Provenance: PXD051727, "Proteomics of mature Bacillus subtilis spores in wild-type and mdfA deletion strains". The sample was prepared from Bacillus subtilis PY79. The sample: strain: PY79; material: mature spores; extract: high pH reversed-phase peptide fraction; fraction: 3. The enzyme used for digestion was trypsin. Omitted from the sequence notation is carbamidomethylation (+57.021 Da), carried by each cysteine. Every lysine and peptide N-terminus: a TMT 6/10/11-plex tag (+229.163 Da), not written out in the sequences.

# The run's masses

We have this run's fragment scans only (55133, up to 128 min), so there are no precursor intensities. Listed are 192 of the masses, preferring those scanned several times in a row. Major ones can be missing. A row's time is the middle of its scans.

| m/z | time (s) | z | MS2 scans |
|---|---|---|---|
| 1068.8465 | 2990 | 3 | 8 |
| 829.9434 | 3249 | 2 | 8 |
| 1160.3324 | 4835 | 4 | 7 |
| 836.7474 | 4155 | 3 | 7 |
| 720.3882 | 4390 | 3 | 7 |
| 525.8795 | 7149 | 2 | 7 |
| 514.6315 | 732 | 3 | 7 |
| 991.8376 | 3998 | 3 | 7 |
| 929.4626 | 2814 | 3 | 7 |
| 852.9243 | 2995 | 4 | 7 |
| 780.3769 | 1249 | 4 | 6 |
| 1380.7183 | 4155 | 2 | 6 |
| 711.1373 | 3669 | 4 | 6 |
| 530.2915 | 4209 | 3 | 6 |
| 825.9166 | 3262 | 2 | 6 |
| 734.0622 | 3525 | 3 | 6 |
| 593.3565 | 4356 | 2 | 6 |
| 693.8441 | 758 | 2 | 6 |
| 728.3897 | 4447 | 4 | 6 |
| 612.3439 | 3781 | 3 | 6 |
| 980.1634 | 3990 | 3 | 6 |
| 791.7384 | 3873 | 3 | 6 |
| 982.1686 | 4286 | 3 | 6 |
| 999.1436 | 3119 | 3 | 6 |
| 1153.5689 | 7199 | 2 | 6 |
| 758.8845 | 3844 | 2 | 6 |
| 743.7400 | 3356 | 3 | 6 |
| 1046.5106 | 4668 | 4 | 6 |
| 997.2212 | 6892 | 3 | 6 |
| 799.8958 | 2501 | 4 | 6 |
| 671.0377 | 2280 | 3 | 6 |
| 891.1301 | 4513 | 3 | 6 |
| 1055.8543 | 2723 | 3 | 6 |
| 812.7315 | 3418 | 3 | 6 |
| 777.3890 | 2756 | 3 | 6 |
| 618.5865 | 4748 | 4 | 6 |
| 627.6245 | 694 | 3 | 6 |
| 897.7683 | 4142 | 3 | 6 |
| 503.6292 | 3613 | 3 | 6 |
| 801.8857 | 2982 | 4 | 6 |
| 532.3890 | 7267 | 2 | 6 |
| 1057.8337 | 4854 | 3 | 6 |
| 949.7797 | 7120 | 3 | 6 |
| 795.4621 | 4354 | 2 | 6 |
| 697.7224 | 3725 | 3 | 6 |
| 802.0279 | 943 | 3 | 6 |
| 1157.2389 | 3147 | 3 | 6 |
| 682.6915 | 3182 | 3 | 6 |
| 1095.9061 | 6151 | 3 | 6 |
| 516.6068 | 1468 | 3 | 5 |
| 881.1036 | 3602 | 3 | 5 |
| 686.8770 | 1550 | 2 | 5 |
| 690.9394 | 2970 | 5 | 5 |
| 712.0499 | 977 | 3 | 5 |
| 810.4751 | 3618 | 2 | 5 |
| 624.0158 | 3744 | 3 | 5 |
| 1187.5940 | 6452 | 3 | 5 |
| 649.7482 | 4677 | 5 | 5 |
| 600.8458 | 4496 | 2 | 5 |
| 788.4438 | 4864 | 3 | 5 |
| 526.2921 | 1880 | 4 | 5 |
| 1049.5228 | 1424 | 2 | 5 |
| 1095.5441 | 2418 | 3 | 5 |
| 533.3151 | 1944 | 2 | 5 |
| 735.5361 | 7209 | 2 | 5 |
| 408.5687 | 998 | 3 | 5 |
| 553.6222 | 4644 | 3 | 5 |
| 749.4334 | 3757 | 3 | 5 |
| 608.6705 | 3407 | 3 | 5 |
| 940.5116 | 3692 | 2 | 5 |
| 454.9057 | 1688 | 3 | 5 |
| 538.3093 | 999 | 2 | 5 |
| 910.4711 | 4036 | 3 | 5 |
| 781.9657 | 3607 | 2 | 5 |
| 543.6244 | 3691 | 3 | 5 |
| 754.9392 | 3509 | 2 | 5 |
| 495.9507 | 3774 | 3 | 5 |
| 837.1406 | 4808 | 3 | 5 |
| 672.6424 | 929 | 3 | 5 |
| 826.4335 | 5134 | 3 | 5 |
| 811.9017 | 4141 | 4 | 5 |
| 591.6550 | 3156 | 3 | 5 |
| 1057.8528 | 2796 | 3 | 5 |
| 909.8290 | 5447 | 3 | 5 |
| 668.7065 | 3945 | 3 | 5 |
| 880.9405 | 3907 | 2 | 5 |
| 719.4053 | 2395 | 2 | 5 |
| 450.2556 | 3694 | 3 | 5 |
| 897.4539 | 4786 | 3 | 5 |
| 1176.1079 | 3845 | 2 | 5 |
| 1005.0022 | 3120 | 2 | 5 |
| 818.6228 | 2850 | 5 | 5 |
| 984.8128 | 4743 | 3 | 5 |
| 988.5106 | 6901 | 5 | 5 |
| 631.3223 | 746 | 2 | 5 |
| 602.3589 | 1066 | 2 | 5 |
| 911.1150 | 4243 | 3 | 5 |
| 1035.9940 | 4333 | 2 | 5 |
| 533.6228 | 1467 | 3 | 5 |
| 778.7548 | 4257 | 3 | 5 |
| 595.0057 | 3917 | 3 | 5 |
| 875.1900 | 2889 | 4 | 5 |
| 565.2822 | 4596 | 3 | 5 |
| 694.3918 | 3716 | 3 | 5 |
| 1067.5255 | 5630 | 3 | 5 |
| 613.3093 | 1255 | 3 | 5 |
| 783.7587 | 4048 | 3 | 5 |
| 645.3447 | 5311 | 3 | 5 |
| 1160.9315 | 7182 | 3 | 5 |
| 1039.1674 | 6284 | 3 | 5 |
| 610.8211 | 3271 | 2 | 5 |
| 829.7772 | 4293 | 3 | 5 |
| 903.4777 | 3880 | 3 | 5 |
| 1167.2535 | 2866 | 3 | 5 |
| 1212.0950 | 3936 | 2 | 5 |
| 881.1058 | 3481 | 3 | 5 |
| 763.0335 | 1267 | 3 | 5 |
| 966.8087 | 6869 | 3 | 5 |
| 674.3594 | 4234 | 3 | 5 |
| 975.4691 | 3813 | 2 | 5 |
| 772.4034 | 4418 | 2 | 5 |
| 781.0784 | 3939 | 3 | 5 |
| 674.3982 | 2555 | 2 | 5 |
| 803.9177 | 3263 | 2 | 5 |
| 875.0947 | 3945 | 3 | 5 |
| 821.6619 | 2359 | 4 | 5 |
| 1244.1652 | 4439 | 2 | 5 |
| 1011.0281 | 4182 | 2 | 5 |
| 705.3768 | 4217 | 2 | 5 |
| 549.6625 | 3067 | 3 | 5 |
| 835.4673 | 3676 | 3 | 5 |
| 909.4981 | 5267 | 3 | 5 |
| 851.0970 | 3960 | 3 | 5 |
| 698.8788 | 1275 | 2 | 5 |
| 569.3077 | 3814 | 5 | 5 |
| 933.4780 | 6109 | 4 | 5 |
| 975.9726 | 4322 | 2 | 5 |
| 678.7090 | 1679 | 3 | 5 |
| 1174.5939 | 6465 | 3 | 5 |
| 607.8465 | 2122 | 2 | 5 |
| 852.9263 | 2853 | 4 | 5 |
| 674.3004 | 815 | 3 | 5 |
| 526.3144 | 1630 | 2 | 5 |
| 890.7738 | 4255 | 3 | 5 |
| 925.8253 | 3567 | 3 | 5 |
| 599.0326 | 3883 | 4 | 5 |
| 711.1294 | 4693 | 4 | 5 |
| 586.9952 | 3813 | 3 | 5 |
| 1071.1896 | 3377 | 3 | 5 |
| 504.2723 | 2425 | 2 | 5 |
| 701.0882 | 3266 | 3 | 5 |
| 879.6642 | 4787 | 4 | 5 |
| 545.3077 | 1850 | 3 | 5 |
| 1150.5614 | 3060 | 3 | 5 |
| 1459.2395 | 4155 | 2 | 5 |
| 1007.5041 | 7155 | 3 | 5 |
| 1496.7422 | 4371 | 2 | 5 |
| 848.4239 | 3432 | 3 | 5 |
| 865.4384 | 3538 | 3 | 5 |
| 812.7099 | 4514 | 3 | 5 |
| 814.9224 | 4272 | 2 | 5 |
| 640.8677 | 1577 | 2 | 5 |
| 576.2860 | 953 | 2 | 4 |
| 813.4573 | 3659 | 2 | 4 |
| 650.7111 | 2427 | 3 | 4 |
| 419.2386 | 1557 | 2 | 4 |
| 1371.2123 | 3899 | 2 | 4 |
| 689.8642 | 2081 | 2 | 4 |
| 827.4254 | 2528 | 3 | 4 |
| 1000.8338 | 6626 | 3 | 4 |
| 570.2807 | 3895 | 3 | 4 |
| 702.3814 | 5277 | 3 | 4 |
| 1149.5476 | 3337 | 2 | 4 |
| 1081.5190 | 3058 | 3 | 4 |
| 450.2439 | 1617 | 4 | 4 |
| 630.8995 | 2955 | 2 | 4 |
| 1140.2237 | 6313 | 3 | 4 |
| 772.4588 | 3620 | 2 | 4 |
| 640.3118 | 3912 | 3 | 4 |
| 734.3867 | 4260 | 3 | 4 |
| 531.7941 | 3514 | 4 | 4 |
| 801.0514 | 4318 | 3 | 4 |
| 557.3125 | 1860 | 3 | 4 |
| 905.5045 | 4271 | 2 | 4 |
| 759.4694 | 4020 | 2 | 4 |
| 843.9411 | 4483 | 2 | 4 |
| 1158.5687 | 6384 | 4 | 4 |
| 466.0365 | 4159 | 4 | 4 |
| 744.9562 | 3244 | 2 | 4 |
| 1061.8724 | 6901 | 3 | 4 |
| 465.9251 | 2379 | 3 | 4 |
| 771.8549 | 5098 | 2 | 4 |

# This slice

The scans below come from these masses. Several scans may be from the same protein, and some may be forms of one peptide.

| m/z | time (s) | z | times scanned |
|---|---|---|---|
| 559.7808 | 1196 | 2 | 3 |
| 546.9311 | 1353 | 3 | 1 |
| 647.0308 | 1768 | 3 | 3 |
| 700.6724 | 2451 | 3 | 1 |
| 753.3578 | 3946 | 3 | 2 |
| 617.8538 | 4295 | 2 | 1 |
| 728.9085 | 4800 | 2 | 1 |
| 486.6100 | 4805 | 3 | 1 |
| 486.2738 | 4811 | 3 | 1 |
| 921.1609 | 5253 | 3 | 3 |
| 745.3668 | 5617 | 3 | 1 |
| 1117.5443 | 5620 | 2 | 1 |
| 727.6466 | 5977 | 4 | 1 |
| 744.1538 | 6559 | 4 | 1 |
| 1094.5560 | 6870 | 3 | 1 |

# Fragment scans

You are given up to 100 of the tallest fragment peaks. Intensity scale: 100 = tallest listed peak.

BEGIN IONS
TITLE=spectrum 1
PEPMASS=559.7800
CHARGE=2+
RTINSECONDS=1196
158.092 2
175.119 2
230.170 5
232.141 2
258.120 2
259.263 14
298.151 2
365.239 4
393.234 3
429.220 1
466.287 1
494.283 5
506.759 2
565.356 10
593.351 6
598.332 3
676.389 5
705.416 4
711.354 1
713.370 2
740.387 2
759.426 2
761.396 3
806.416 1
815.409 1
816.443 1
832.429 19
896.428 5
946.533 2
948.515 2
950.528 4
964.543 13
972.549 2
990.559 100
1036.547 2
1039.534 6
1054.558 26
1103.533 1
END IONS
Interpretation: YTVM[+15.9949]M[+15.9949]GR [0.90]
What each peak is:
ion	m/z
a3	565.356
b3	593.351
b4-CH4SO	676.389
b2	494.283
intact tag	230.170
a1	365.239
b1	393.234
y1-NH3	158.092
b4	740.387
y2	232.141
y1	175.119
a2	466.287

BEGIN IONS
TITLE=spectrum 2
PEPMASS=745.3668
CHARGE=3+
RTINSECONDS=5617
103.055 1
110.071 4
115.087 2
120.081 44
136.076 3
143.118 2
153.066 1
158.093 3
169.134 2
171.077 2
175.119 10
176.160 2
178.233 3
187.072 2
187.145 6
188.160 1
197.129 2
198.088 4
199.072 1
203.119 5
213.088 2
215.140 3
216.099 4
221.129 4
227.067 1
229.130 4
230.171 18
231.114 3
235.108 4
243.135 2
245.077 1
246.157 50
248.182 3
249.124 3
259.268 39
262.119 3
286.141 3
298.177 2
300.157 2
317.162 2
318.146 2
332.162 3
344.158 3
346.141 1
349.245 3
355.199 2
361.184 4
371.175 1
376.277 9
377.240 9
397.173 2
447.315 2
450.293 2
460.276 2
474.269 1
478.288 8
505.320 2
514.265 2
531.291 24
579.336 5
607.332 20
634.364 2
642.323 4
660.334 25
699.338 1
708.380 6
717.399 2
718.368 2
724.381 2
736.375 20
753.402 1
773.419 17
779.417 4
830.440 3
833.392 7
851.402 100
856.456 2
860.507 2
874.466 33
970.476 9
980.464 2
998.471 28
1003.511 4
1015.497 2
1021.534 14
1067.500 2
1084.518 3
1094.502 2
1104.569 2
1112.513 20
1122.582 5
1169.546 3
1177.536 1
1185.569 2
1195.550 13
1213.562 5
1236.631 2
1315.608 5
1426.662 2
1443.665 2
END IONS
Interpretation: FTEEDFNTFTIEGLDAR [0.99]
What each peak is:
ion	m/z
b5	851.402
y2	246.157
imm(F)	120.081
y8	874.466
b6	998.471
y6	660.334
y5	531.291
b4	736.375
b3	607.332
b7	1112.513
intact tag	230.171
y7	773.419
y9	1021.534
b8-H2O	1195.550
y1	175.119
a6	970.476
b1	377.240
b2	478.288
b5-H2O	833.392
internal-TI-CO	187.145
a4	708.380
b8	1213.562
y10	1122.582
a3	579.336
internal-TF-CO	221.129
internal-NT-H2O	198.088
y6-H2O	642.323
y3	361.184
internal-NT	216.099
y2-NH3	229.130
a1	349.245
y3-NH3	344.158
y1-NH3	158.093
internal-TI	215.140
a7	1084.518
internal-TF-H2O	231.114
internal-FN	262.119
internal-GLD	286.141
internal-TF	249.124
internal-IEG	300.157
b6-H2O	980.464
y5-NH3	514.265
internal-IE	243.135
internal-TI-H2O	197.129
b4-H2O	718.368
b2-H2O	460.276
internal-EG	187.072
y11	1236.631
y8-H2O	856.456
a2	450.293
b7-H2O	1094.502
b10-H2O	1443.665
y10-H2O	1104.569
a8	1185.569
internal-ED	245.077
y4	474.269
internal-ED-H2O	227.067

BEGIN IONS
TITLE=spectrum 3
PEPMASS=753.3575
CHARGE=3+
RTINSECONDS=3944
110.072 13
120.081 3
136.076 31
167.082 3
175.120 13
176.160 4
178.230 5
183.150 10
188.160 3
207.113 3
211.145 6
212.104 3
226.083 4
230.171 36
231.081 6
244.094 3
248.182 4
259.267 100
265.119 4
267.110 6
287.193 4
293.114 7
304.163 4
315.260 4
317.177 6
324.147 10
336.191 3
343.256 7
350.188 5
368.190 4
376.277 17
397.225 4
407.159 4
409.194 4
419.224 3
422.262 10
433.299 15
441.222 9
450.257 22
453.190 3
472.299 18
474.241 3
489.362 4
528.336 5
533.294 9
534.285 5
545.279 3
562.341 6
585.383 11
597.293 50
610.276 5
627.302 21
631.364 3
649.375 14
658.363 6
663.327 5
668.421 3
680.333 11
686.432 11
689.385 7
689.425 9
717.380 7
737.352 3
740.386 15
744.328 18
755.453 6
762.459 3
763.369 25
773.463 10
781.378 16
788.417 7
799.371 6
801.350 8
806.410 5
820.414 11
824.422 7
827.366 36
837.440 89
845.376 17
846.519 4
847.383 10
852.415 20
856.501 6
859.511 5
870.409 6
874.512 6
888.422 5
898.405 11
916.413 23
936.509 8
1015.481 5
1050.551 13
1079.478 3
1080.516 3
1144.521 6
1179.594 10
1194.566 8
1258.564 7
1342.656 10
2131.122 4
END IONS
Interpretation: GYM[+15.9949]M[+15.9949]TAYENVPLWHER [0.99]
What each peak is:
ion	m/z
y6	837.440
b3	597.293
intact tag	230.171
b5-H2O	827.366
imm(Y)	136.076
b6	916.413
b2	450.257
y4	627.302
b6-CH4SO	852.415
b4	744.328
b5	845.376
b5-CH4SO	781.378
y5	740.386
y8	1050.551
imm(H)	110.072
y1	175.120
b4-CH4SO	680.333
y6-NH3	820.414
b6-H2O	898.405
y9	1179.594
internal-PL-CO	183.150
a2	422.262
y10	1342.656
internal-WH	324.147
y3	441.222
b3-CH4SO	533.294
y7	936.509
internal-YE	293.114
b9-CH4SO	1258.564
b8-CH4SO	1144.521
internal-HE	267.110
internal-PL	211.145
internal-PLWHE	663.327
a6	888.422
y4-NH3	610.276
b7-CH4SO	1015.481
internal-PLWH	534.285
y2	304.163
internal-PLW	397.225
internal-EN-H2O	226.083
internal-YE-CO	265.119
b1	287.193
internal-YEN	407.159
b7	1079.478
internal-EN	244.094
internal-WHE	453.190
y6++	419.224

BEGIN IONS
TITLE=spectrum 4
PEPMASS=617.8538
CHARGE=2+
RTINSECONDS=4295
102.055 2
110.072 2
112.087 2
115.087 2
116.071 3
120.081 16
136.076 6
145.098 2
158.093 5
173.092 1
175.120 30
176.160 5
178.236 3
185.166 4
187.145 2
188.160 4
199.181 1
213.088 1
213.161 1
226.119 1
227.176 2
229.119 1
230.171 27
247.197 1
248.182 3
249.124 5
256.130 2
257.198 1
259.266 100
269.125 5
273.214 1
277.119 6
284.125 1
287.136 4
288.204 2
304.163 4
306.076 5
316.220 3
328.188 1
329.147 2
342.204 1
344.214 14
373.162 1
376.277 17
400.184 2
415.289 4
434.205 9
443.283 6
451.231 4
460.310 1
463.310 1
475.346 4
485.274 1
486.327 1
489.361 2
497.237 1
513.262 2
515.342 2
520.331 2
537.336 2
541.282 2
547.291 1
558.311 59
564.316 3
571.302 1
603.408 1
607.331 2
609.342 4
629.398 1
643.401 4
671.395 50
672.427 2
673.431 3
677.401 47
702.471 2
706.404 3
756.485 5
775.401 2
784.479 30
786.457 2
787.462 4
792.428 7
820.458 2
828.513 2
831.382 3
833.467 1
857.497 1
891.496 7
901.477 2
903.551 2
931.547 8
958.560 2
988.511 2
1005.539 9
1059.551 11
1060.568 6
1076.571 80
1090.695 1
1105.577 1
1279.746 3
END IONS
Interpretation: NVDLIFER [0.99]
What each peak is:
ion	m/z
b3	558.311
b4	671.395
y5	677.401
y1	175.120
b5	784.479
intact tag	230.171
imm(F)	120.081
b1	344.214
y3-NH3	434.205
b6	931.547
y6	792.428
y7	891.496
b2	443.283
internal-FE	277.119
a5	756.485
internal-FE-CO	249.124
y1-NH3	158.093
a2	415.289
y2-NH3	287.136
prec-NH3++	609.342
a4	643.401
y2	304.163
y3	451.231
y4	564.316
a1	316.220
imm(E)	102.055
y6-NH3	775.401
imm(R-NH3)	112.087
internal-LI	227.176
b3-NH3	541.282
a6	903.551
internal-VDL	328.188
y4-NH3	547.291
internal-DLI	342.204
internal-LI-CO	199.181
internal-DL	229.119

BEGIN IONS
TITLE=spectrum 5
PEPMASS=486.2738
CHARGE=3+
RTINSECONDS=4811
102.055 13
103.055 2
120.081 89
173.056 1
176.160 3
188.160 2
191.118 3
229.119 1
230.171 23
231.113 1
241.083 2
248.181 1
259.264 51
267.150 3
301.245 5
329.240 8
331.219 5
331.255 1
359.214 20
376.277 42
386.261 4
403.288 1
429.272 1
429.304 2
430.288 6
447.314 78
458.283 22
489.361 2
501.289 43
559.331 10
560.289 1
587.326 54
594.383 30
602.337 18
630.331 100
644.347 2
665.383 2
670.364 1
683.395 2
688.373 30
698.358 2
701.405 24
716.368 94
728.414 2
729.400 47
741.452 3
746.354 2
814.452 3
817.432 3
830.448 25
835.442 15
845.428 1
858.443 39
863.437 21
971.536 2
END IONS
Interpretation: EVEEFFAK [0.99]
What each peak is:
ion	m/z
b4	716.368
imm(F)	120.081
y2	447.314
b3	587.326
y1	376.277
a4	688.373
y3	594.383
intact tag	230.171
b2	458.283
b5	863.437
b1	359.214
a5	835.442
imm(E)	102.055
a3	559.331
a2	430.288
a1	331.219
y4	741.452
b4-H2O	698.358
y2-H2O	429.304
internal-VE	229.119
b5-H2O	845.428

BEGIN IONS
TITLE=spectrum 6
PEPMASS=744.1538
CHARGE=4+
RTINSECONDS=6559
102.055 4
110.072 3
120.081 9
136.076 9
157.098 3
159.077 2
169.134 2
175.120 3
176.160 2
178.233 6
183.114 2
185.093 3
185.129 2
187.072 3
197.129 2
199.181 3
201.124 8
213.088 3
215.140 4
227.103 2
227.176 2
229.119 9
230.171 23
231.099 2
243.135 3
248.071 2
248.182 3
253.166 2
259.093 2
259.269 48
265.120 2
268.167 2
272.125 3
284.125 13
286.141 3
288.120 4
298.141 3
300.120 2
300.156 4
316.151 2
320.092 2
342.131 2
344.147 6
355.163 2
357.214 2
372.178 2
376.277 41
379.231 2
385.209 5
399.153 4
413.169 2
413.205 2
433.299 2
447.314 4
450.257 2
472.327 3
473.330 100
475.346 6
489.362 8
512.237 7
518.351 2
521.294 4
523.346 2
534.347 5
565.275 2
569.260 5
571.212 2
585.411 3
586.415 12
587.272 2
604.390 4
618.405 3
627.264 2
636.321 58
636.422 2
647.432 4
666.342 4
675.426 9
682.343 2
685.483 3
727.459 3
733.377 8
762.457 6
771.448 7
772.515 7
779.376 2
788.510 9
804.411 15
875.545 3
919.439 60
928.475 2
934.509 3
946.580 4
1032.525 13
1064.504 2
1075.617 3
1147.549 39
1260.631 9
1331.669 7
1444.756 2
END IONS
Interpretation: GYADPADIDLAIIEETGEVSVIPK [0.90]
What each peak is:
ion	m/z
y2	473.330
b7	919.439
b4	636.321
y1	376.277
b9	1147.549
intact tag	230.171
b6	804.411
b8	1032.525
internal-ADP	284.125
y3	586.415
b10	1260.631
internal-DI	229.119
imm(Y)	136.076
b5	733.377
internal-DI-CO	201.124
y5	772.515
b11	1331.669
internal-PADID	512.237
internal-DID	344.147
b3	521.294
internal-ETG	288.120
internal-IE-CO	215.140
imm(E)	102.055
internal-DPAD	399.153
internal-ADI	300.156
internal-EVS-H2O	298.141
internal-IE	243.135
internal-DP	213.088
internal-GEV	286.141
internal-AD	187.072
internal-DP-CO	185.093
internal-II-CO	199.181
y4	685.483
internal-ET	231.099
b2	450.257
internal-EE	259.093
b12	1444.756
internal-IEE	372.178
internal-II	227.176
internal-EVS	316.151
internal-LA	185.129
internal-TG	159.077
internal-ADPA	355.163

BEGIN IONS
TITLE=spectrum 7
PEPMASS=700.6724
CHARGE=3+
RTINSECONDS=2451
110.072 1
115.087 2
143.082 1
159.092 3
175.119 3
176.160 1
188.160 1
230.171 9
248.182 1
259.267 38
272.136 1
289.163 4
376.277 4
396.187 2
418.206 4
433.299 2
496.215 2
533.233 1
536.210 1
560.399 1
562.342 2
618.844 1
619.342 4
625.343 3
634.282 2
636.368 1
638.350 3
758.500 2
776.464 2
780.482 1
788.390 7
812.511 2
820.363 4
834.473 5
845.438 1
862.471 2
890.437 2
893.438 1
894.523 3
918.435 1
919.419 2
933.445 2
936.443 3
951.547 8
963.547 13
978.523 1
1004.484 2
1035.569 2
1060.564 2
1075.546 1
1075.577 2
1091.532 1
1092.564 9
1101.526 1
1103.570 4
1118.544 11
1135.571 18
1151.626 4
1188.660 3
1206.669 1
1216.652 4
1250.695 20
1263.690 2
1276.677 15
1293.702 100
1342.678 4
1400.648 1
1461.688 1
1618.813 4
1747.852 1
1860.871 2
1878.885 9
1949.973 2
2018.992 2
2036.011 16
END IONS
Interpretation: YSRPEM[+15.9949]SAIWTDENR [0.90]
What each peak is:
ion	m/z
intact tag	230.171
a5	834.473
y3	418.206
b8-CH4SO	1103.570
y2	289.163
b12-CH4SO	1618.813
y6	820.363
b9-CH4SO	1216.652
b3-NH3	619.342
imm(W)	159.092
y1	175.119
y5	634.282
y8	1004.484
b5	862.471
y7	933.445
b5-NH3	845.438
y12-CH4SO	1400.648
b13-CH4SO	1747.852
b3	636.368
y2-NH3	272.136
y4	533.233

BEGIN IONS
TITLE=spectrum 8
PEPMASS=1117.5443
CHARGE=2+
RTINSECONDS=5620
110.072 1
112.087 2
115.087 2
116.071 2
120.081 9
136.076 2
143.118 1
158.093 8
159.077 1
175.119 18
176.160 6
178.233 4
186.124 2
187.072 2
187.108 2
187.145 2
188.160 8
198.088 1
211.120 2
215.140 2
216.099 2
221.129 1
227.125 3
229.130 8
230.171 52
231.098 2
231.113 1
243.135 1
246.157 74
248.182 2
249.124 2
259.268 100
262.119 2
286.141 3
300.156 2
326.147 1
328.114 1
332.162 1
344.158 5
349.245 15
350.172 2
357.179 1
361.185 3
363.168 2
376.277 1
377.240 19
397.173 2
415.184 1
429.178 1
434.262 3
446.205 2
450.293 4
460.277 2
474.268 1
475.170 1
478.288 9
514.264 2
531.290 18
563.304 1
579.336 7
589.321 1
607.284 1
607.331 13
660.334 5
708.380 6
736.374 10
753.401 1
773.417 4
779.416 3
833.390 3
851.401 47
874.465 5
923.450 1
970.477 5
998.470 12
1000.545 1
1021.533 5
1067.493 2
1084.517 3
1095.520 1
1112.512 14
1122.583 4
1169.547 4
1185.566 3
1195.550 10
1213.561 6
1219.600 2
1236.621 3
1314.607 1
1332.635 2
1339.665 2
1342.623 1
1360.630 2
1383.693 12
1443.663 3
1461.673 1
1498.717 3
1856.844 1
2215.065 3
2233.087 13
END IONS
The same neutral mass as scan 2, at another charge and at about the same time. Recurring here: that scan's y4, y5, y6, y7, y8, y9, y10 and y11.
Interpretation: FTEEDFNTFTIEGLDAR [0.99]
What each peak is:
ion	m/z
y2	246.157
intact tag	230.171
b5	851.401
b1	377.240
y5	531.290
y1	175.119
a1	349.245
b7	1112.512
b3	607.331
b6	998.470
y12	1383.693
b8-H2O	1195.550
b4	736.374
b2	478.288
imm(F)	120.081
y2-NH3	229.130
y1-NH3	158.093
a3	579.336
b8	1213.561
a4	708.380
y3-NH3	344.158
y8	874.465
y9	1021.533
y6	660.334
a6	970.477
a2	450.293
y7	773.417
y10	1122.583
b10-H2O	1443.663
y11	1236.621
b5-H2O	833.390
y13	1498.717
y3	361.185
a8	1185.566
a7	1084.517
internal-GLD	286.141
b9	1360.630
y11-NH3	1219.600
internal-TF	249.124
internal-FN	262.119
internal-IEG	300.156
internal-TI	215.140
internal-TI-CO	187.145
imm(R-NH3)	112.087
internal-TE	231.098
internal-FNT	363.168
y5-NH3	514.264
b2-H2O	460.277
internal-EG	187.072
internal-NT	216.099
a9	1332.635
internal-TFT	350.172
internal-TF-H2O	231.113
internal-TEED	475.170
internal-IE	243.135
internal-GLDA	357.179
internal-NT-H2O	198.088
b10	1461.673
internal-TF-CO	221.129
b3-H2O	589.321
internal-EGLD	415.184
internal-TFT-H2O	332.162
b9-H2O	1342.623
y4	474.268
internal-EG-CO	159.077

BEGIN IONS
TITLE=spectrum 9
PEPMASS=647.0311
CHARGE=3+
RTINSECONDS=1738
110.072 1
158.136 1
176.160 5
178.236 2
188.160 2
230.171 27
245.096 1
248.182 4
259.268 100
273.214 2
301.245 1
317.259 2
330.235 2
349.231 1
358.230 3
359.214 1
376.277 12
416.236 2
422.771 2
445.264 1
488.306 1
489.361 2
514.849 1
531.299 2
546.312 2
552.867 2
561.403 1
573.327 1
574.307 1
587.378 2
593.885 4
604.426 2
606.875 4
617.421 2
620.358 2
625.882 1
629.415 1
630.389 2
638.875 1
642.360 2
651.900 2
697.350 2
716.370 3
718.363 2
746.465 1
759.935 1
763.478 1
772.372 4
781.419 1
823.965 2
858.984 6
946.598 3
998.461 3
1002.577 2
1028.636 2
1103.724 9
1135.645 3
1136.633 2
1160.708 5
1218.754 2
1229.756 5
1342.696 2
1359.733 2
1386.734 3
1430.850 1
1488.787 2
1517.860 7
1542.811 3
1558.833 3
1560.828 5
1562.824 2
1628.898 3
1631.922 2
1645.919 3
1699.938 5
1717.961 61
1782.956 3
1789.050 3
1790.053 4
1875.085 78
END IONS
Interpretation: QSEM[+15.9949]DKEQLK [0.90]
What each peak is:
ion	m/z
intact tag	230.171
y1	376.277
y5	1103.724
y9-CH4SO	1517.860
b5-CH4SO	772.372
b8-CH4SO	1386.734
b1	358.230
y6	1218.754
a3	546.312
a1	330.235
y3	617.421
y2	489.361
y4	746.465
b3	574.307
b2	445.264

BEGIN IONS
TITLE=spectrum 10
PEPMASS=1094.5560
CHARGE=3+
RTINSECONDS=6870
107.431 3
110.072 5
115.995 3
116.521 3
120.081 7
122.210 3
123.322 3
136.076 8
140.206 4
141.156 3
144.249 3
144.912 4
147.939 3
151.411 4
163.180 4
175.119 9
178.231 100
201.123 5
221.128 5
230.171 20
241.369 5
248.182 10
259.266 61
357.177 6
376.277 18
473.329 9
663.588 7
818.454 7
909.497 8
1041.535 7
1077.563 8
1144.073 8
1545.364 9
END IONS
Interpretation: no confident match

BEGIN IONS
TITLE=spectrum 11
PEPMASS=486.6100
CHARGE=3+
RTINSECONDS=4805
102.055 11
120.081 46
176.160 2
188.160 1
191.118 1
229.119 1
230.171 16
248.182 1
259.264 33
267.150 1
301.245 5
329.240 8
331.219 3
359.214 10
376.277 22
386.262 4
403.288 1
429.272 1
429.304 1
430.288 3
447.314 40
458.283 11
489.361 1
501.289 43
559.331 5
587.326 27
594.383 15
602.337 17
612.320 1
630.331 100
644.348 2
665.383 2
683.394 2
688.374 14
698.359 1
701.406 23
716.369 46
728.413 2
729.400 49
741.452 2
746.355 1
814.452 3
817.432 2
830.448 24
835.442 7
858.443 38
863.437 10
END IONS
Interpretation: EVEEFFAK with an M+1 precursor [0.99]
What each peak is:
ion	m/z
b4	716.369
imm(F)	120.081
y2	447.314
b3	587.326
y1	376.277
intact tag	230.171
y3	594.383
a4	688.374
imm(E)	102.055
b2	458.283
b5	863.437
b1	359.214
a5	835.442
a3	559.331
a2	430.288
a1	331.219
y4	741.452
y2-H2O	429.304
b4-H2O	698.359

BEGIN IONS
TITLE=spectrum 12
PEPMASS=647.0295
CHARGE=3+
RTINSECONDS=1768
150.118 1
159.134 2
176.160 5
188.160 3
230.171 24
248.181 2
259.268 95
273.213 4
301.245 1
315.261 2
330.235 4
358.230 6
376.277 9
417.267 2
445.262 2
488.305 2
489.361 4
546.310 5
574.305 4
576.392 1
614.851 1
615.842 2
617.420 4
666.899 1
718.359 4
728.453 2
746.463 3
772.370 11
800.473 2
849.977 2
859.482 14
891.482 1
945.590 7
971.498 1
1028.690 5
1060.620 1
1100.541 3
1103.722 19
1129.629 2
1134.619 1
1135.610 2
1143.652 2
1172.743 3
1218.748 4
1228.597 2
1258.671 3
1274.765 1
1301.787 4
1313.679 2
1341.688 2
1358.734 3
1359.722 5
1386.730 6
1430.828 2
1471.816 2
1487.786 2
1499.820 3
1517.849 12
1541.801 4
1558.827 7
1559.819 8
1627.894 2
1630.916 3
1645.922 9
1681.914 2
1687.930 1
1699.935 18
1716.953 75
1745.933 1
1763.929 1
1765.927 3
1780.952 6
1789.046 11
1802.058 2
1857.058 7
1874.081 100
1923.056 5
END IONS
The same precursor as scan 9. The peaks in common include scan 9's b2, b3, y1, y2, y3, y4, y5 and y6.
Interpretation: QSEM[+15.9949]DKEQLK [0.90]
What each peak is:
ion	m/z
intact tag	230.171
y5	1103.722
b5-CH4SO	772.370
y1	376.277
b1	358.230
b8-CH4SO	1386.730
a3	546.310
y7-CH4SO	1301.787
y2	489.361
a1	330.235
b3	574.305
y6	1218.748
y3	617.420
y4	746.463
b9-CH4SO	1499.820
b7-CH4SO	1258.671
b2	445.262
y8-CH4SO	1430.828
b6-CH4SO	1129.629
a2	417.267
y4-H2O	728.453

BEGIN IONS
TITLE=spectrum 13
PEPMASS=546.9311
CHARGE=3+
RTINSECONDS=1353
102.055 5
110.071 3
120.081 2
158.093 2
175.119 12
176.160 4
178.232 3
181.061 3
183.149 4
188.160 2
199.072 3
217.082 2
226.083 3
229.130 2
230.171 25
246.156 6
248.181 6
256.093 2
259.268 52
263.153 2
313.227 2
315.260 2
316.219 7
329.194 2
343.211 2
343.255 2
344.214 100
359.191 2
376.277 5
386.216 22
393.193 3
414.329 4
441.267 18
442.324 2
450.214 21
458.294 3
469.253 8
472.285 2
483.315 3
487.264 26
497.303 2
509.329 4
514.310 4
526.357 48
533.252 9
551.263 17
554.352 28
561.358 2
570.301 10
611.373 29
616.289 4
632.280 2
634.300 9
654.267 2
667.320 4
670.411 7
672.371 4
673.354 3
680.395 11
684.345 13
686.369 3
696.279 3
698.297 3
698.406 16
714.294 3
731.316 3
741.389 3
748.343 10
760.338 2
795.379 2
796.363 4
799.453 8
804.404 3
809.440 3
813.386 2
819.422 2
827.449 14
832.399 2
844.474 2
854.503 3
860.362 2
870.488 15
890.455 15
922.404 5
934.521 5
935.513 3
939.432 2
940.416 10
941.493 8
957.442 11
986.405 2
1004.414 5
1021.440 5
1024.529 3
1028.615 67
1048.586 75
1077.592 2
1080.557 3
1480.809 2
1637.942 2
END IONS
Interpretation: NPIGSENM[+15.9949]TGM[+15.9949]AR [0.99]
What each peak is:
ion	m/z
b1	344.214
a3	526.357
b4	611.373
b3	554.352
y5-CH4SO	487.264
intact tag	230.171
y4-CH4SO	386.216
y4	450.214
b2	441.267
y5	551.263
b5	698.406
b6	827.449
y1	175.119
b5-H2O	680.395
y7-CH4SO	748.343
y5-H2O	533.252
y6-CH4SO	634.300
b7	941.493
a6	799.453
a1	316.219
a5	670.411
y2	246.156
y10-CH4SO	1021.440
imm(E)	102.055
b8-CH4SO	1024.529
b6-H2O	809.440
y6	698.297
y3	393.193
y1-NH3	158.093
y3-CH4SO	329.194
y2-NH3	229.130

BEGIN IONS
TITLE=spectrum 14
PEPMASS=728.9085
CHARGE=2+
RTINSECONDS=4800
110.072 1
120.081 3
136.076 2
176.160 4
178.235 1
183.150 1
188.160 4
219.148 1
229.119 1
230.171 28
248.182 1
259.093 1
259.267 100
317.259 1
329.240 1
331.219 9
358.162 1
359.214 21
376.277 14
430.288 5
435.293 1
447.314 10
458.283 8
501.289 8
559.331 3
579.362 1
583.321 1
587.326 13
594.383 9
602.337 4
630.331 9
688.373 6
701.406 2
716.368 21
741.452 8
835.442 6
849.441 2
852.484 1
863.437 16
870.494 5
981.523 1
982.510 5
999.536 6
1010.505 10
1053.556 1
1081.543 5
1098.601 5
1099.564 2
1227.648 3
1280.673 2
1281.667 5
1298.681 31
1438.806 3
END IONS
The same neutral mass as scan 5, at another charge and at about the same time. Recurring here: scan 5's b2, b3, b4, b5, y1, y2, y3 and y4.
Interpretation: EVEEFFAK [0.99]
What each peak is:
ion	m/z
intact tag	230.171
b1	359.214
b4	716.368
b5	863.437
y1	376.277
b3	587.326
y2	447.314
b6	1010.505
y3	594.383
a1	331.219
b2	458.283
y4	741.452
a5	835.442
y6	999.536
a4	688.373
y5	870.494
y7	1098.601
b7	1081.543
y6-NH3	982.510
a2	430.288
a3	559.331
imm(F)	120.081
internal-VEE	358.162
y6-H2O	981.523
internal-VE	229.119
y5-H2O	852.484
internal-EE	259.093

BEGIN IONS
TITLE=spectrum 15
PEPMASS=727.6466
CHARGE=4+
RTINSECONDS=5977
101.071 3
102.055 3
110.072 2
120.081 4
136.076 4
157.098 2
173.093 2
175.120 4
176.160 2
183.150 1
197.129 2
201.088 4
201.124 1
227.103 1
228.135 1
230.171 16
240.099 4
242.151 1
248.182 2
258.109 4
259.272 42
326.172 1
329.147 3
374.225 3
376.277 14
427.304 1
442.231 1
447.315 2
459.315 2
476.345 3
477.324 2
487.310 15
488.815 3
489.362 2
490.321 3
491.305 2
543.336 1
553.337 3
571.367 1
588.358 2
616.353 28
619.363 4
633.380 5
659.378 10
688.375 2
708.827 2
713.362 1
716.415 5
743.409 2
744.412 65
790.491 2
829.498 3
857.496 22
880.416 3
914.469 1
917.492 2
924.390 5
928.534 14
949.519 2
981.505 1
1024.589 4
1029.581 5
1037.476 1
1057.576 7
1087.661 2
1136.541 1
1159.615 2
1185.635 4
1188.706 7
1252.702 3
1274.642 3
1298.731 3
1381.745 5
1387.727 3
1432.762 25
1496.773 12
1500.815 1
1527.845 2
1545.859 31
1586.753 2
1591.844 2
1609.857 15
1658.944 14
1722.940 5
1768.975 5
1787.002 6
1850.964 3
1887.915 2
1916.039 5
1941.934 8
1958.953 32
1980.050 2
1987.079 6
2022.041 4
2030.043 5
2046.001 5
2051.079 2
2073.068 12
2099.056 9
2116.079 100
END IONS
Interpretation: GSIEQIAEQLLDEM[+15.9949]EKENK [0.99]
What each peak is:
ion	m/z
b5	744.412
y9-CH4SO	1545.859
b4	616.353
b6	857.496
intact tag	230.171
y9	1609.857
b3	487.310
b7	928.534
y10-CH4SO	1658.944
y1	376.277
y8	1496.773
y6-CH4SO	1188.706
b8	1057.576
y11-CH4SO	1787.002
y13-CH4SO	1987.079
a8	1029.581
y7	1381.745
a5	716.415
y10	1722.940
y12-CH4SO	1916.039
b9	1185.635
y3	619.363
y2	490.321
b10	1298.731
y6	1252.702
imm(Q)	101.071
y4++	488.815
b2	374.225
a6	829.498
y5++	553.337
imm(E)	102.055
internal-AEQ	329.147
a4	588.358
y11-NH3++	917.492
a3	459.315
y12	1980.050
y5-H2O	1087.661
y13	2051.079
y9-H2O	1591.844
internal-EQIA	442.231

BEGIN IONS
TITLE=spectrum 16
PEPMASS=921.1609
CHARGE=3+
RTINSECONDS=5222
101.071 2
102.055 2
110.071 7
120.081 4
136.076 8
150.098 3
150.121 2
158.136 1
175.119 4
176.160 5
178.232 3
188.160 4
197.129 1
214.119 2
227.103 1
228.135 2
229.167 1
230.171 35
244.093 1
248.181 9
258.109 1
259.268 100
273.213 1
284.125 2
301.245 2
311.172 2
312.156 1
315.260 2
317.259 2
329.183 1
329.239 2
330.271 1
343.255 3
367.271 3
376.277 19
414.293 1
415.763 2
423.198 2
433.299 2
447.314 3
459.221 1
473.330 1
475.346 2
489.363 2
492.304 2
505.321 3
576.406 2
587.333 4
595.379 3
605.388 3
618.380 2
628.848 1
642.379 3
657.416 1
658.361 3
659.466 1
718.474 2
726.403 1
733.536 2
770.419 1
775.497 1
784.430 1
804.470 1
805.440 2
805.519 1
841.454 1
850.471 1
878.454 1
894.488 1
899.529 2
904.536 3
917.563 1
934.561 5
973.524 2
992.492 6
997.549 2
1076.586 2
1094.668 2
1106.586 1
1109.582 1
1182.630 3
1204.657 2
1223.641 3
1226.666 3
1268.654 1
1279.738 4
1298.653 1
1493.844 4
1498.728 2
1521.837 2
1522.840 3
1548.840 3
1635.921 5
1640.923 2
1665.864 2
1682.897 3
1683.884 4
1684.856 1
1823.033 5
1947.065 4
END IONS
Interpretation: none found

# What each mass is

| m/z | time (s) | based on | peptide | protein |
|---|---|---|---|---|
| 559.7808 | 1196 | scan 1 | YTVM[+15.9949]M[+15.9949]GR | purB |
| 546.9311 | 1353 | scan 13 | NPIGSENM[+15.9949]TGM[+15.9949]AR | purB |
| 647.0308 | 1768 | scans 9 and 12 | QSEM[+15.9949]DKEQLK | yktB |
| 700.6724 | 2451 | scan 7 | YSRPEM[+15.9949]SAIWTDENR | purB |
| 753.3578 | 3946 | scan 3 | GYM[+15.9949]M[+15.9949]TAYENVPLWHER | purB |
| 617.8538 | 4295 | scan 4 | NVDLIFER | purB |
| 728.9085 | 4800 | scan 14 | EVEEFFAK | purB |
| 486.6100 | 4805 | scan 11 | EVEEFFAK with an M+1 precursor | purB |
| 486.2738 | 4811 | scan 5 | EVEEFFAK | purB |
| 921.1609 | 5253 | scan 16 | unknown | - |
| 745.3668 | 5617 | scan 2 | FTEEDFNTFTIEGLDAR | yktB |
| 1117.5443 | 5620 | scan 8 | FTEEDFNTFTIEGLDAR | yktB |
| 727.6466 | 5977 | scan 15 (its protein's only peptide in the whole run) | GSIEQIAEQLLDEM[+15.9949]EKENK | pksS (rests on one peptide) |
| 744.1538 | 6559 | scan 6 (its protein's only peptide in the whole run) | GYADPADIDLAIIEETGEVSVIPK | ykjA (rests on one peptide) |
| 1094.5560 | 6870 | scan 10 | unknown | - |

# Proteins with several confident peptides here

- Scans 1, 3, 4, 5, 7, 11, 13 and 14: 6 peptides of Adenylosuccinate lyase (purB, P12047). These scans cover residues 5-19, 133-139, 250-257, 270-282, 286-301 and 420-427 of its 431 residues.
- Scans 2, 8, 9 and 12: 2 peptides of UPF0637 protein YktB (yktB, Q45498). These scans cover residues 6-22 and 146-155 of its 212 residues.